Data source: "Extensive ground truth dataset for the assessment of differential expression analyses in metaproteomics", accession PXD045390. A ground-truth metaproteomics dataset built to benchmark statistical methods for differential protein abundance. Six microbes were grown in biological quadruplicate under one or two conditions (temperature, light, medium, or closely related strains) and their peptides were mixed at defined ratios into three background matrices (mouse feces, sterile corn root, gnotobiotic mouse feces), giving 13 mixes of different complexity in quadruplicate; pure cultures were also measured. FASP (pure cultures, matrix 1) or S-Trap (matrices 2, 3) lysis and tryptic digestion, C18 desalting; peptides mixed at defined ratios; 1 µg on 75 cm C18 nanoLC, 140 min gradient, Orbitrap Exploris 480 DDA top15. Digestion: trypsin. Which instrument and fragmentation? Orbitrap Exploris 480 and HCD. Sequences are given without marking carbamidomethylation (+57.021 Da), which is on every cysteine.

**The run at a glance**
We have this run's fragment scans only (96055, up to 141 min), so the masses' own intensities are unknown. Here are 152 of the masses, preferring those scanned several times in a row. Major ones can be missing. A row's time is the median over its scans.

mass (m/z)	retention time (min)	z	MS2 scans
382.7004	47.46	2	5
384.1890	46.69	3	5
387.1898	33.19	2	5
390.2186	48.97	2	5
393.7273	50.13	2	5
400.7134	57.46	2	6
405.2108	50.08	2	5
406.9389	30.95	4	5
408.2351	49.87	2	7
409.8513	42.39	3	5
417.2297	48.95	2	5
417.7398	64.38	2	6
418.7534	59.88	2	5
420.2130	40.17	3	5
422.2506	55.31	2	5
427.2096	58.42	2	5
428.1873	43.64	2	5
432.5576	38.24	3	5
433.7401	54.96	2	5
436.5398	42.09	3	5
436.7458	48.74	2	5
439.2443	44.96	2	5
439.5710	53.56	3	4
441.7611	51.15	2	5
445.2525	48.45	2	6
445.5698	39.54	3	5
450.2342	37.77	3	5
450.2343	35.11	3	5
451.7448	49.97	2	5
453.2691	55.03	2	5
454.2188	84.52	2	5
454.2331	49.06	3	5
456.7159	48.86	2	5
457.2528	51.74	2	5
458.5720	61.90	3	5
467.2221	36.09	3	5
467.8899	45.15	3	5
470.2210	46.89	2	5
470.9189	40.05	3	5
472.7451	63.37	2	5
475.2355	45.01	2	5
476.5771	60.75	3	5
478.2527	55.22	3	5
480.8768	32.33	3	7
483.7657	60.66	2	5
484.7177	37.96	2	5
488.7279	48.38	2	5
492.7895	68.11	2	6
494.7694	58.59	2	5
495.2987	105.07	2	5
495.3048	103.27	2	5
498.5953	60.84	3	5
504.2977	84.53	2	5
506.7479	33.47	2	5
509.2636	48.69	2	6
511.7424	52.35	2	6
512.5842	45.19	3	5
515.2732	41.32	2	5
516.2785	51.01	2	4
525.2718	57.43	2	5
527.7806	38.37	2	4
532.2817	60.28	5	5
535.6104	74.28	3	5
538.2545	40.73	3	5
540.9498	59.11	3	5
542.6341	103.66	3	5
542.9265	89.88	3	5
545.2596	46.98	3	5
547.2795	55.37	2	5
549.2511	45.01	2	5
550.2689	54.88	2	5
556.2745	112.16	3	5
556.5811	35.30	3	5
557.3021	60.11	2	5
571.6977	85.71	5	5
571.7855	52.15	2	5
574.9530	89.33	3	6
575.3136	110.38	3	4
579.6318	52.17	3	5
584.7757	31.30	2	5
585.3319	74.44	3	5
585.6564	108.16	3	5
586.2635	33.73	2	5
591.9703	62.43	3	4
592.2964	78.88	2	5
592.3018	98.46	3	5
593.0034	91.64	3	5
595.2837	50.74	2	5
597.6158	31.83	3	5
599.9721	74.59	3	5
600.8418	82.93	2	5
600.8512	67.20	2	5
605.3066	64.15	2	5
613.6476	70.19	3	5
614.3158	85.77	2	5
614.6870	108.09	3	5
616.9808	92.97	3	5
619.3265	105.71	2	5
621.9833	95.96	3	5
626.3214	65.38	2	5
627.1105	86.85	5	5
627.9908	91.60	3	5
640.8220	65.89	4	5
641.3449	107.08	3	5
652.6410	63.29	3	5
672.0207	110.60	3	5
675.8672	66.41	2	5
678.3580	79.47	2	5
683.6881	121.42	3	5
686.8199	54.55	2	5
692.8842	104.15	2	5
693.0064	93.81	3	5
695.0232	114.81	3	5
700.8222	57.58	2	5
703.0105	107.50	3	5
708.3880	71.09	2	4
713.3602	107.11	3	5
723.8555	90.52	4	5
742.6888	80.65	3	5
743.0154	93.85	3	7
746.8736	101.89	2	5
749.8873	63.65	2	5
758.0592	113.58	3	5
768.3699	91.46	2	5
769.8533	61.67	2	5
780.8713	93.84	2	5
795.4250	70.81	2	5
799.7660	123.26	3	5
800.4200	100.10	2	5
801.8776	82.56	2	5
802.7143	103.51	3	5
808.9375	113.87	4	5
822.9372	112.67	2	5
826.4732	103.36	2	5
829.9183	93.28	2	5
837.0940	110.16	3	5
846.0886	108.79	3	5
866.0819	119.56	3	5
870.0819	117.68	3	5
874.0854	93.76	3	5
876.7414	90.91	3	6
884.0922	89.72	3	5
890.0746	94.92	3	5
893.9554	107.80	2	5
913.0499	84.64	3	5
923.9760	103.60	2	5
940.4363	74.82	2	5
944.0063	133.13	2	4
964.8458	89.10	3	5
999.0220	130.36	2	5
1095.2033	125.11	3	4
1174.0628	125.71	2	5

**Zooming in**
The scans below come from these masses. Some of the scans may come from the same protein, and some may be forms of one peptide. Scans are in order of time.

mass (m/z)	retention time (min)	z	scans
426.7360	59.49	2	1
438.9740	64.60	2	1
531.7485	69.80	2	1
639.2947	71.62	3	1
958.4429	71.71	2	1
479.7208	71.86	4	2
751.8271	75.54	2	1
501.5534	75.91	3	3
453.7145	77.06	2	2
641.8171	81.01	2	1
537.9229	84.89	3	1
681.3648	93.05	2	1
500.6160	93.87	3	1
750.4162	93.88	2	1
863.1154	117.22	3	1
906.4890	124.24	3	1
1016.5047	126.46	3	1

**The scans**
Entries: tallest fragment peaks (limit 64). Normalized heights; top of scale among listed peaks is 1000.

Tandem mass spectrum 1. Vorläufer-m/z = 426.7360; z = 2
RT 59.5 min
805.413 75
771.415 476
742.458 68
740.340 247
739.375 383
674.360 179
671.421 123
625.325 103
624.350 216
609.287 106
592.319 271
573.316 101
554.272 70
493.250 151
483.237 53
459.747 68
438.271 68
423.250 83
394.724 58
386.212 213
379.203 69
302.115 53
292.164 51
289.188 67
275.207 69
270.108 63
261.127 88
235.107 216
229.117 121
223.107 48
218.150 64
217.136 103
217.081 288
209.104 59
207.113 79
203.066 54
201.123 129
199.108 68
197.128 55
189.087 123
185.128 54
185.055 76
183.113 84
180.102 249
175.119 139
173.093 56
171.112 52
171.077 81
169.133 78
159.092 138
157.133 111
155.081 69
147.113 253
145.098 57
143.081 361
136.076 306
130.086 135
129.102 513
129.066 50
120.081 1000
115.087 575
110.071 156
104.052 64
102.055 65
Potential peptides:
  VQQHAAAK, tentative, 55%
  LFM[Oxidation]NLAK, doubtful, 10%
The fragments do not clearly separate these candidates.
Annotation, taking the likeliest candidate:
H immonium	110.071
y1-H2O	129.102
y1-NH3	130.086
y1	147.113
y2-NH3	201.123
y2	218.150
y3	289.188
b4	493.250

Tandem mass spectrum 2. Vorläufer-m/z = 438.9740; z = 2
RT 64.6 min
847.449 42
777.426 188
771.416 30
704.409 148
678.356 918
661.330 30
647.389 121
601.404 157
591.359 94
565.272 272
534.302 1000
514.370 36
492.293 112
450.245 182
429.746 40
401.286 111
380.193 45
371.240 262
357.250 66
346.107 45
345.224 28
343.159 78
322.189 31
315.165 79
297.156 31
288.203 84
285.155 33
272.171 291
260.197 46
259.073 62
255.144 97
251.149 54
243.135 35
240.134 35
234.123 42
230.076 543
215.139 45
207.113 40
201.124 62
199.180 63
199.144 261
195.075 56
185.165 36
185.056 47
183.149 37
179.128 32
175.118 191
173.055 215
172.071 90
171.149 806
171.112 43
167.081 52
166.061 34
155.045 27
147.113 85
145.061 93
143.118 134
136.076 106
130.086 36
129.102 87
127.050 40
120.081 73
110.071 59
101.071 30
Potential peptides: no peptide assigned
A peptide near this m/z would explain some peaks: DGGLYVPR [z=2] - b2 173.055, y1 175.118, b3 230.076, y2 272.171, b4 343.159, y3 371.240, y4 534.302, y5 647.389, y6 704.409

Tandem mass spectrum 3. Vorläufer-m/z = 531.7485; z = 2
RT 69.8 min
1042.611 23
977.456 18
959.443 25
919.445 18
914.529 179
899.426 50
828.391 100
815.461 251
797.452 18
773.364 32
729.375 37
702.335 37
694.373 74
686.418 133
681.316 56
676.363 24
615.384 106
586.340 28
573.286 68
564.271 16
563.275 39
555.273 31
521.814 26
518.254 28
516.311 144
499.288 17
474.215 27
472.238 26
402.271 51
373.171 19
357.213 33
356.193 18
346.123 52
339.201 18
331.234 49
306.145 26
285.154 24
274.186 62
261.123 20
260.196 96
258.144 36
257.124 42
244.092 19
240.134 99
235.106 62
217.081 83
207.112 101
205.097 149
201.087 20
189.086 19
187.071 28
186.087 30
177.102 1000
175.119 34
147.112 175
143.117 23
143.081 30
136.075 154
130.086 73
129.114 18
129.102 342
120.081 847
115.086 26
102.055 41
Potential peptides:
  YAFYEDVR, confident, 99%
Annotation:
E immonium	102.055
F immonium	120.081
R immonium	129.114
Y immonium	136.075
y1	175.119
a2	207.112
b2	235.106
y2	274.186
y4	518.254
y5	681.316
y6	828.391
y7	899.426
Likely interfering peptide: GFTDEKVEAVNAALK [z=3] - y1 147.112, b2 205.097, y2 260.196, b3 306.145, y3 331.234, y4 402.271, y5 516.311, y6 615.384, y7 686.418, y8 815.461, y9 914.529, b9 977.456

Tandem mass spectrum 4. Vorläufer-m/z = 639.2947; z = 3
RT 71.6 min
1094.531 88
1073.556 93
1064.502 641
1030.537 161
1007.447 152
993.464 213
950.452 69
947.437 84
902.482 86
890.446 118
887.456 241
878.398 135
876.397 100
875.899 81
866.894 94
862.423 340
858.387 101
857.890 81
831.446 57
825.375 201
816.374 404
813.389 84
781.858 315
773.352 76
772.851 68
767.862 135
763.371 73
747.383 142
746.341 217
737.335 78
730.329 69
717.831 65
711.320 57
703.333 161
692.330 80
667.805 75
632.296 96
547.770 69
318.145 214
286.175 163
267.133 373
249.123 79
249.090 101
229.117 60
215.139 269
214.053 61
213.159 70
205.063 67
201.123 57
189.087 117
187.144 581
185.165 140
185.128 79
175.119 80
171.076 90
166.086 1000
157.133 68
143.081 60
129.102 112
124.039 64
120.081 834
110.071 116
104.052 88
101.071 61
Potential peptides:
  LDGKDFHHGPWGSGASTF, fairly confident, 90%
Annotation:
H immonium	110.071
F immonium	120.081
y1	166.086
int ST-H2O	171.076
int ST	189.087
a2	201.123
b2	229.117
y2-H2O	249.123
y2	267.133
b13^2	717.831
b14-H2O^2	737.335
b14^2	746.341
b15-H2O^2	772.851
b15-NH3^2	773.352
b15^2	781.858
b7	813.389
b16-H2O^2	816.374
b16^2	825.375
b17-H2O^2	866.894
b17^2	875.899
b17^2 iso1	876.397
b8	950.452

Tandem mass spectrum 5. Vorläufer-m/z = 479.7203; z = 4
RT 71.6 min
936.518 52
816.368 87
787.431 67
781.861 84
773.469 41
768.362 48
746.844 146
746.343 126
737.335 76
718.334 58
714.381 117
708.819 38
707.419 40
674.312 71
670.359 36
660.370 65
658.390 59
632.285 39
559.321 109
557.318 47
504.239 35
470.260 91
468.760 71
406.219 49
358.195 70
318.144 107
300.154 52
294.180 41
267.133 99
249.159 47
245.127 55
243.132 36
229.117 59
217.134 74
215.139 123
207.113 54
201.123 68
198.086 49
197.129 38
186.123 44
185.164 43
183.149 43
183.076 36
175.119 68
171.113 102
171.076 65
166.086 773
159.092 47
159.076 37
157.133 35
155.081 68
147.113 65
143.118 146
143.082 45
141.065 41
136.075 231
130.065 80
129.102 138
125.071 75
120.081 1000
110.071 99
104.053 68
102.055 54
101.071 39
Same neutral mass as scan 4, at another charge and at about the same time. Recurring here: that scan's b2, b14^2, b15^2, y1 and y2.
Potential peptides:
  LDGKDFHHGPWGSGASTF, fairly confident, 90%
Annotation:
H immonium	110.071
F immonium	120.081
int AS-H2O	141.065
int GP	155.081
int AS	159.076
W immonium	159.092
y1	166.086
int GK	186.123
a2	201.123
b2	229.117
y2	267.133
b9^2	504.239
b12^2	674.312
b13-H2O^2	708.819
b14-H2O^2	737.335
b14^2	746.343
b14^2 iso1	746.844
b15^2	781.861
b16-H2O^2	816.368

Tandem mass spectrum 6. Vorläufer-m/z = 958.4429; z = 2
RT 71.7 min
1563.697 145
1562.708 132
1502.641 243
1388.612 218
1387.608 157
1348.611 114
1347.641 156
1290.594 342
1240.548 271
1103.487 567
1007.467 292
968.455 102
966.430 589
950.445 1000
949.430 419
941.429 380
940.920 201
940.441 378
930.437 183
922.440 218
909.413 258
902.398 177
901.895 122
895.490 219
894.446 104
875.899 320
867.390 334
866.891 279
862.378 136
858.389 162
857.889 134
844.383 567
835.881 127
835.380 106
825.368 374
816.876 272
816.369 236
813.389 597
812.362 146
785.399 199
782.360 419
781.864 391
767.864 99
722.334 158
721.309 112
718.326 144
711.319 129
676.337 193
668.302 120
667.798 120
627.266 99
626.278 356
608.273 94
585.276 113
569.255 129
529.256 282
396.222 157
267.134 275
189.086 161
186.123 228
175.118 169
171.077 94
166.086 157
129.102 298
The same neutral mass as scan 4, at another charge and at about the same time. Recurring here: scan 4's b7, b8, b15^2, b16^2, b17^2, y1 and y2.
Potential peptides:
  LDGKDFHHGPWGSGASTF, confident, 99%
Annotation:
y1	166.086
int ST-H2O	171.077
int GK	186.123
int ST	189.086
y2	267.134
b4-H2O	396.222
b5	529.256
y6	569.255
y7-H2O	608.273
y7	626.278
b6	676.337
b15^2	781.864
b15^2 iso1	782.360
y8	812.362
b7	813.389
b16-H2O^2	816.369
b16-H2O^2 iso1	816.876
b16^2	825.368
y16-H2O^2	835.380
y16-H2O^2 iso1	835.881
y16^2	844.383
b17-H2O^2	866.891
b17-NH3^2	867.390
b17^2	875.899
y17^2	901.895
y17^2 iso1	902.398
y9	909.413
prec-H2O^2	949.430
b8	950.445
y10	966.430
b9	1007.467
y11	1103.487
y12	1240.548
b11	1290.594
y13	1387.608
y13 iso1	1388.612
y14	1502.641
b15	1562.708

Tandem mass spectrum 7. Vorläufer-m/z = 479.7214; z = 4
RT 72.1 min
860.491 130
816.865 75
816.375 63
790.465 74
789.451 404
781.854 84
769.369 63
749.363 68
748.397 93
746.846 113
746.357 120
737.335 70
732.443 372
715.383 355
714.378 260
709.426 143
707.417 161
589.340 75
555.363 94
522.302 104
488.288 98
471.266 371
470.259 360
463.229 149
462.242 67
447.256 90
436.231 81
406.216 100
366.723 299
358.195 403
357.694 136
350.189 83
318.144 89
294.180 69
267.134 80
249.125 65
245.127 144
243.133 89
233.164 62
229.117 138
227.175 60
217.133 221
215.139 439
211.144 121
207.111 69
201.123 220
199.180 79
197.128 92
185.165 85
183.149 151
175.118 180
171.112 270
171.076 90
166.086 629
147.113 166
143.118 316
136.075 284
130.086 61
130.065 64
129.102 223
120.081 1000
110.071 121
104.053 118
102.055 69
The same precursor as scan 5 and at about the same time. Shared peaks include that scan's b2, b15^2, y1 and y2.
Potential peptides:
  LDGKDFHHGPWGSGASTF, fairly confident, 90%
Annotation:
H immonium	110.071
F immonium	120.081
y1	166.086
a2	201.123
b2	229.117
y2-H2O	249.125
y2	267.134
b14-H2O^2	737.335
b15^2	781.854
b16-H2O^2	816.375
b16-NH3^2	816.865

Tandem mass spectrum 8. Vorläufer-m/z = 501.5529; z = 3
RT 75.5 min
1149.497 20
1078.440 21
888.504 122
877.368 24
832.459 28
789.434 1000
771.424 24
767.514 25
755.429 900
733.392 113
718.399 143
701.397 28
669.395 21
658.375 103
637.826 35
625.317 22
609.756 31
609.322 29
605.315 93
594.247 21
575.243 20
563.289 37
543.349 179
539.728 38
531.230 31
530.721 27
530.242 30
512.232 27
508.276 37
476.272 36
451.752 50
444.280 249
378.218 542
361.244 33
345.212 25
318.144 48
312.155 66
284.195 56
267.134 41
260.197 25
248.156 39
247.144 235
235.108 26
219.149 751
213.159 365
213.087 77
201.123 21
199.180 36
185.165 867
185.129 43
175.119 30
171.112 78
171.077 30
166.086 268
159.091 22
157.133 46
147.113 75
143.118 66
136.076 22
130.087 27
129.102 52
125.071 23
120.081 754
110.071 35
Compared with scan 5, this peptide measures about 413.22 Da lighter. Shared peaks include that scan's y1 and y2. Moved by the same mass, divided by the ion's charge: scan 5's b14^2 to 539.728 (b10^2 here), b15^2 to 575.243 (b11^2 here).
Potential peptides:
  DFHHGPWGSGASTF, fairly confident, 90%
Annotation:
H immonium	110.071
F immonium	120.081
W immonium	159.091
y1	166.086
a2	235.108
y2	267.134
b10-H2O^2	530.721
b10^2	539.728
b11^2	575.243
b5	594.247
b12-H2O^2	609.756
b7	877.368
b10	1078.440
b11	1149.497
Likely interfering peptide: VFPDVPVTK [z=2] - y1 147.113, b2 247.144, y4 444.280, y5 543.349, y6 658.375, y7 755.429

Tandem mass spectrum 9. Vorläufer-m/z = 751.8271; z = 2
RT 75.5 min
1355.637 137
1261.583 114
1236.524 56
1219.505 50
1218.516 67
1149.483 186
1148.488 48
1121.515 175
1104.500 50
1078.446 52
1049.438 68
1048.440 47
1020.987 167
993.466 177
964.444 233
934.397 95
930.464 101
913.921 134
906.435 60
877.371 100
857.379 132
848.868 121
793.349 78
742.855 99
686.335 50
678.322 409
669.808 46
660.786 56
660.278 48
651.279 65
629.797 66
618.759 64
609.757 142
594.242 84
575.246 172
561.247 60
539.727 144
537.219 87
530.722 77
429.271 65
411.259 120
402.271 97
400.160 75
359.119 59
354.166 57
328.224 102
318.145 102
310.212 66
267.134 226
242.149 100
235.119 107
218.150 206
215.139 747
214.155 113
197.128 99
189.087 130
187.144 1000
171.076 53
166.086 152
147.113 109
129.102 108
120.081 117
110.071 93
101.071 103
Same neutral mass as scan 8, in a different charge state and at about the same time. Shared peaks include that scan's b5, b7, b10, b10^2, b11, b11^2, y1 and y2.
Potential peptides:
  DFHHGPWGSGASTF, confident, 99%
Annotation:
H immonium	110.071
F immonium	120.081
y1	166.086
y2	267.134
y3	354.166
b3	400.160
b10-H2O^2	530.722
b4	537.219
b10^2	539.727
b11^2	575.246
b5	594.242
b12-H2O^2	609.757
b12^2	618.759
b13-H2O^2	660.278
b7	877.371
b8	934.397
b10	1078.446
b11	1149.483
b12-H2O	1218.516
b12	1236.524
Likely interfering peptide: TLLTLQDDPHQSCASADAIAK [z=3] - y1 147.113, b2 215.139, y2 218.150, b3 328.224, y4 402.271, b4 429.271, y9 906.435, y10 993.466, y13 1355.637

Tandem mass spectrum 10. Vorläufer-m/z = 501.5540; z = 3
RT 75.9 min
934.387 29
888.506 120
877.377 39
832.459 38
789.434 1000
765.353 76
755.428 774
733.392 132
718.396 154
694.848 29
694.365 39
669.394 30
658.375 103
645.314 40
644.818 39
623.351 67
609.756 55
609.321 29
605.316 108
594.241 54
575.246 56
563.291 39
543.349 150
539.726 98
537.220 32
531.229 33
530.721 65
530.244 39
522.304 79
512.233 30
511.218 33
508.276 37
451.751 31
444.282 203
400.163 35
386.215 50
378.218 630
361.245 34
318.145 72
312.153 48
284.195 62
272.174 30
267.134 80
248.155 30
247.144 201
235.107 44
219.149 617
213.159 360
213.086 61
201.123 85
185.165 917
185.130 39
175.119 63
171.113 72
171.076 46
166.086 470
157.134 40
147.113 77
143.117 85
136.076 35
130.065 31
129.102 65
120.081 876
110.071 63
The same neutral mass as scan 9, at another charge and at about the same time. Recurring here: that scan's b4, b5, b7, b8, b10^2, b11^2, y1 and y2.
Potential peptides:
  DFHHGPWGSGASTF, confident, 99%
Annotation:
H immonium	110.071
F immonium	120.081
y1	166.086
a2	235.107
y2	267.134
b3	400.163
b9^2	511.218
b10-H2O^2	530.721
b4	537.220
b10^2	539.726
b11^2	575.246
b5	594.241
b12-H2O^2	609.756
b7	877.377
b8	934.387
Likely interfering peptide: VFPDVPVTK [z=2] - y1 147.113, b2 247.144, y4 444.282, y5 543.349, y6 658.375, y7 755.428

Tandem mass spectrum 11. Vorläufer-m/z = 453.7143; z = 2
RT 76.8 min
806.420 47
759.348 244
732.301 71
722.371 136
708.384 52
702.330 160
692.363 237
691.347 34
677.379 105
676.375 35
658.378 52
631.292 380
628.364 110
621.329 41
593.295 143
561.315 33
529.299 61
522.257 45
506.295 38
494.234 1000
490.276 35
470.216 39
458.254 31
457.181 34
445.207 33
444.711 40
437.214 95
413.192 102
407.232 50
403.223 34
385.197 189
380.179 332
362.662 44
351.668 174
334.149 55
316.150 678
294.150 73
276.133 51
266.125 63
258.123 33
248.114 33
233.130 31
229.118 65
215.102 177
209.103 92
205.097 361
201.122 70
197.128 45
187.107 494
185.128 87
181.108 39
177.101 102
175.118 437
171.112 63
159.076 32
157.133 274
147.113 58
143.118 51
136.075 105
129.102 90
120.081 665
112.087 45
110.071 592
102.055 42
Potential peptides:
  FGAHGFDR, confident, 99%
Annotation:
H immonium	110.071
R-NH3 immonium	112.087
F immonium	120.081
y1	175.118
a2	177.101
int AH-CO	181.108
b2	205.097
int AH	209.103
b3-H2O	258.123
int GAH	266.125
b3	276.133
y5^2	316.150
y6^2	351.668
y7^2	380.179
a4	385.197
b4	413.192
y3	437.214
prec-H2O^2	444.711
int HGFD	457.181
b5	470.216
y4	494.234
y5	631.292
y6	702.330
b7	732.301
y7	759.348

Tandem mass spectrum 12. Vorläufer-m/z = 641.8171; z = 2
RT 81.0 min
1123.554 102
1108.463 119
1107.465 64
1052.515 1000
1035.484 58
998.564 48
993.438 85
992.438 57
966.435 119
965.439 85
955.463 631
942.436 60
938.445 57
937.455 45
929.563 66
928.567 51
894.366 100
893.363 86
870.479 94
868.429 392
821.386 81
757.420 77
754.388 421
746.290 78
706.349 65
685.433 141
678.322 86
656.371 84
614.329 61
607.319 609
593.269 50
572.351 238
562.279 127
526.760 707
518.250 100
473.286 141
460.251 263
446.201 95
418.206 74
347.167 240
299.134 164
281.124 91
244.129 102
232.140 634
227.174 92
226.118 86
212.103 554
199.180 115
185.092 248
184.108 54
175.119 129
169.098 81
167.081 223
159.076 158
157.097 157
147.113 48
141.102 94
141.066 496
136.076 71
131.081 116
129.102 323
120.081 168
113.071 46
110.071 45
Potential peptides: no confident match
A peptide near this m/z would explain some peaks: EERDSEFVDKLVAINR [z=3] - y1 175.119, y4 473.286, y5 572.351, y6 685.433, b6 746.290, b7 893.363, b8 992.438, b9 1107.465

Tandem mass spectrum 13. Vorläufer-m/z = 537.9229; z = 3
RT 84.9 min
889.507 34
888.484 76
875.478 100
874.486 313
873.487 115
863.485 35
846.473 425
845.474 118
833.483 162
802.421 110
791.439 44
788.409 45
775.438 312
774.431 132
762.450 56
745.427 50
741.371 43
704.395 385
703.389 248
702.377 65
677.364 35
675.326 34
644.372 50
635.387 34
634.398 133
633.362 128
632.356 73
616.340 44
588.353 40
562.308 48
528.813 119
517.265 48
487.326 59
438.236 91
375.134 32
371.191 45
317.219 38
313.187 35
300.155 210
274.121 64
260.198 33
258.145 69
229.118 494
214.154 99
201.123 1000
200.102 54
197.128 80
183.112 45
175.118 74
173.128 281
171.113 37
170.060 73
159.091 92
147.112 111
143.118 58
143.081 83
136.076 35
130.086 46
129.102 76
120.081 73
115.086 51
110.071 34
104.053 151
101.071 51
Potential peptides: unassigned

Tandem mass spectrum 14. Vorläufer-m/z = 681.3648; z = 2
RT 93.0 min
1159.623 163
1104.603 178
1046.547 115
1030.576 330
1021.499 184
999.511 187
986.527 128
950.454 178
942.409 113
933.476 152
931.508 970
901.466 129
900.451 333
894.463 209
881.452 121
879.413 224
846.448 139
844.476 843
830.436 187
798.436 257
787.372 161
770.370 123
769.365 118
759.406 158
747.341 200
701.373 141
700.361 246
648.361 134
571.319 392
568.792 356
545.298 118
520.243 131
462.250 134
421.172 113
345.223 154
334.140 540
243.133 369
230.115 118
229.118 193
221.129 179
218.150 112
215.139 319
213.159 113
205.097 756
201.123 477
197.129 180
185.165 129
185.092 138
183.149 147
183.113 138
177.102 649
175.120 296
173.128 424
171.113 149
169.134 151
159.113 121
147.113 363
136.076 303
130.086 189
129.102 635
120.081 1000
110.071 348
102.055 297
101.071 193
Potential peptides: no peptide assigned

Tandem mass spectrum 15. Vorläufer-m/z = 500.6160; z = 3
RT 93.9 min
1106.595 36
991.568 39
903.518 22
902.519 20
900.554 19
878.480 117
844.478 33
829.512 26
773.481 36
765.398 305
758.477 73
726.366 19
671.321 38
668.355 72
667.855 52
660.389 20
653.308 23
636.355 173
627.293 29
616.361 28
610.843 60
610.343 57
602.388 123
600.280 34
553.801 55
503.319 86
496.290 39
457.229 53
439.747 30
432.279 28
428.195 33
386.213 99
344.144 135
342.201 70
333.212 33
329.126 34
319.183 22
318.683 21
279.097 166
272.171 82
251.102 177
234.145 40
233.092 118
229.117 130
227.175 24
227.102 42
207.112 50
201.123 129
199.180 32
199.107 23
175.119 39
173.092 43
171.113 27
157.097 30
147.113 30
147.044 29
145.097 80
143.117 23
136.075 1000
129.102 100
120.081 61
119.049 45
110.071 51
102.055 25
Potential peptides:
  TAPCAVAAGVVAVVSK, fairly confident, 90%
Annotation:
y1-H2O	129.102
a2	145.097
y1	147.113
b2	173.092
y2	234.145
y3	333.212
y4	432.279
y5	503.319
b6	600.280
y6	602.388
b7-H2O	653.308
b7	671.321
y8	758.477
y9	829.512
y10	900.554

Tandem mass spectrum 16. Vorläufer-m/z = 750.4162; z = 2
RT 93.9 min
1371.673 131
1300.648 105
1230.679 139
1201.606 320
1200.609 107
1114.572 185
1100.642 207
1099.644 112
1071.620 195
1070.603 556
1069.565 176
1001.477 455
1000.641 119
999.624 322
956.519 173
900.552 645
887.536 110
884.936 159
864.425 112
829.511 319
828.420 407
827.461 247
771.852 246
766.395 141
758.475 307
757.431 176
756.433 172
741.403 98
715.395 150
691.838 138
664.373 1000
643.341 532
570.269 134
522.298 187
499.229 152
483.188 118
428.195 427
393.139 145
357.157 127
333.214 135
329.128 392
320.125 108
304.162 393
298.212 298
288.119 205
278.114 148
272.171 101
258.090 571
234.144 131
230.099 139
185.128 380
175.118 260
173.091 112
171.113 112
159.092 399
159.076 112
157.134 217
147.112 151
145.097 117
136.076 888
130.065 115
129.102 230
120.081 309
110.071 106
Same neutral mass as scan 15, at another charge and at about the same time. Shared peaks include that scan's b2, y1, y2, y3, y8, y9 and y10.
Potential peptides:
  TAPCAVAAGVVAVVSK, confident, 99%
Annotation:
y1-H2O	129.102
a2	145.097
y1	147.112
b2	173.091
y2	234.144
int APC	329.128
y3	333.214
int PCAV	428.195
int PCAVA	499.229
int PCAVAA	570.269
y14^2	664.373
prec-H2O^2	741.403
y8	758.475
y9	829.511
y10	900.552
y11	999.624
y13	1230.679
Likely interfering peptide: AIIMNQALPIEER [z=2] - y1 175.118, b2 185.128, b3 298.212, y2 304.162, y5 643.341, y7 827.461, y9 1069.565, y10 1200.609

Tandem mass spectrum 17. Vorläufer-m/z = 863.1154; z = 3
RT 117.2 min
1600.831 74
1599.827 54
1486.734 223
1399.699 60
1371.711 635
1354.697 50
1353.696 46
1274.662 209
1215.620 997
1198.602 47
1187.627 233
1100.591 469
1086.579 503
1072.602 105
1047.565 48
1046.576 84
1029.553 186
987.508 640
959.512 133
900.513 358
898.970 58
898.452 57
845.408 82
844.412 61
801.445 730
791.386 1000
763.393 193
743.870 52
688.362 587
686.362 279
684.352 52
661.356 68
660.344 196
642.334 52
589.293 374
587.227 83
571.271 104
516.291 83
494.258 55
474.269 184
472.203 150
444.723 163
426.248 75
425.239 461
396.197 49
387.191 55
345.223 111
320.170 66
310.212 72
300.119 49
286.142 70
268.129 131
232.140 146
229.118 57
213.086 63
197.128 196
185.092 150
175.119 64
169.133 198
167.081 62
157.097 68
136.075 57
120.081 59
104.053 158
Potential peptides: none found
A peptide near this m/z would explain some peaks: RYPVGSMPVIDPSTGEVLVDELGR [z=3] - y1 175.119, y2 232.140, b2 320.170, y3 345.223, y4 474.269, b4 516.291, y5 589.293, b6 660.344, y6 688.362, b7 791.386, y7 801.445, y8 900.513, b9 987.508, y9 1029.553, y10 1086.579, b10 1100.591, y11 1187.627, b11 1215.620, y12 1274.662, y13 1371.711, b13 1399.699, y14 1486.734, y15 1599.827

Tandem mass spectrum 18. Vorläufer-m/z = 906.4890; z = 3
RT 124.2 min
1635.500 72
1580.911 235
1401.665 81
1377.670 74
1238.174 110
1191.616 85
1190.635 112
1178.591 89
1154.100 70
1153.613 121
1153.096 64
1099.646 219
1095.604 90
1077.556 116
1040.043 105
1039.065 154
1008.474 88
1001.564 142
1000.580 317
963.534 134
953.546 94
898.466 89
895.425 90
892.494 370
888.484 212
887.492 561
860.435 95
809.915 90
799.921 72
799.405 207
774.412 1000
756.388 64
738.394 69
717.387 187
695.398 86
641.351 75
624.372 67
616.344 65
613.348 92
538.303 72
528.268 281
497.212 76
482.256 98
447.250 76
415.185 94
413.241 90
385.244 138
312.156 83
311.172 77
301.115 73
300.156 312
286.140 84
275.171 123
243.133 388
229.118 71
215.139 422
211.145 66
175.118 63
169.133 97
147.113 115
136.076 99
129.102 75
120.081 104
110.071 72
Potential peptides:
  LEGLDLPDFHPADVVVLIGTNNLGAK, confident, 99%
Annotation:
H immonium	110.071
F immonium	120.081
y1-H2O	129.102
y1	147.113
int LP	211.145
a2	215.139
int LD	229.118
b2	243.133
y3	275.171
int GLD	286.140
b3	300.156
a4	385.244
b4	413.241
int EGLD	415.185
int PDFH	497.212
b5	528.268
y6	616.344
b6	641.351
y7	717.387
b7	738.394
y8-H2O	756.388
y8	774.412
b15^2	809.915
y9	887.492
b18-H2O^2	963.534
y10	1000.580
y20^2	1039.065
y21^2	1095.604
y11	1099.646
y22^2	1153.096
y24^2	1238.174
y16	1580.911

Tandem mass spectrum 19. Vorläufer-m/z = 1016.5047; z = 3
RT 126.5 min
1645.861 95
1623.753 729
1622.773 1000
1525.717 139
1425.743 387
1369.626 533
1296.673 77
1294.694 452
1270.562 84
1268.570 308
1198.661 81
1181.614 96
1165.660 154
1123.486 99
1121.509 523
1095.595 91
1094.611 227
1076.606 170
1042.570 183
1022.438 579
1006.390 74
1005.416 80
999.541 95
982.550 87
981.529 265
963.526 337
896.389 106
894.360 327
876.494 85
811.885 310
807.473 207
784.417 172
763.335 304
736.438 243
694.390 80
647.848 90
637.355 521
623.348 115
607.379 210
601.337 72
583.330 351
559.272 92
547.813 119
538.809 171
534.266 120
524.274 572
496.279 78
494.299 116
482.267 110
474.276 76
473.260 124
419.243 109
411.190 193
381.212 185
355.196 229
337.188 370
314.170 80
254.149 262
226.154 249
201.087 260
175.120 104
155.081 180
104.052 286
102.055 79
Potential peptides:
  IPANQLVASSLAEMPGVTFVQMNDDMLR, fairly confident, 95%
  PIANQLVASSLAEMPGVTFVQMNDDMLR, doubtful, 5%
Two adjacent residues could be the other way round.
Annotation, taking the likeliest candidate:
E immonium	102.055
M immonium	104.052
int PG	155.081
y1	175.120
int AE	201.087
int PGV	254.149
int LAE	314.170
int PGVT	355.196
y3	419.243
b5	524.274
y4	534.266
int PGVTFV	601.337
int PANQLV	623.348
b6	637.355
b7	736.438
y6	763.335
b8	807.473
y14^2	811.885
b9-H2O	876.494
b10-H2O	963.526
b10	981.529
y8-NH3	1005.416
y8	1022.438
b11-H2O	1076.606
b11	1094.611
y9	1121.509
b12	1165.660
y10	1268.570
b13	1294.694
y11	1369.626
b14	1425.743
y13	1525.717
y14	1622.773

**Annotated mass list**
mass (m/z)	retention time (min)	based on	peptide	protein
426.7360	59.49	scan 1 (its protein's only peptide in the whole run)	VQQHAAAK (uncertain)	Uncharacterized protein (A0A2K3D7H0), if the peptide is right (rests on one peptide)
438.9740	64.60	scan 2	unlabelled	-
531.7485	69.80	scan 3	YAFYEDVR	Exported lipase (Q1MLJ3)
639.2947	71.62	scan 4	LDGKDFHHGPWGSGASTF	gnd
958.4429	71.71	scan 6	LDGKDFHHGPWGSGASTF	gnd
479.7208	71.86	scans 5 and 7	LDGKDFHHGPWGSGASTF	gnd
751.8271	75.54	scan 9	DFHHGPWGSGASTF	gnd
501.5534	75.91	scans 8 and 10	DFHHGPWGSGASTF	gnd
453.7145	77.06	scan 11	FGAHGFDR	gnd
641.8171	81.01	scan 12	unlabelled	-
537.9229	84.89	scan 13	unlabelled	-
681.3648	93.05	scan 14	unlabelled	-
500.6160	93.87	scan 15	TAPCAVAAGVVAVVSK	Exported lipase (Q1MLJ3)
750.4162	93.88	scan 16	TAPCAVAAGVVAVVSK	Exported lipase (Q1MLJ3)
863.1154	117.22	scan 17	unlabelled	-
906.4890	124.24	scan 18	LEGLDLPDFHPADVVVLIGTNNLGAK	Exported lipase (Q1MLJ3)
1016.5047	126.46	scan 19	IPANQLVASSLAEMPGVTFVQMNDDMLR	Exported lipase (Q1MLJ3)

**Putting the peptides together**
- Scans 3, 15, 16, 18 and 19: 4 peptides of Exported lipase (RL0666, Q1MLJ3, Rhizobium johnstonii). These scans cover residues 108-149 and 171-206 of its 244 residues.
- Scans 4, 5, 6, 7, 8, 9, 10 and 11: 3 peptides of 6-phosphogluconate dehydrogenase, decarboxylating (gnd, Q1MFH7, Rhizobium johnstonii). These scans cover residues 458-483 of its 483 residues.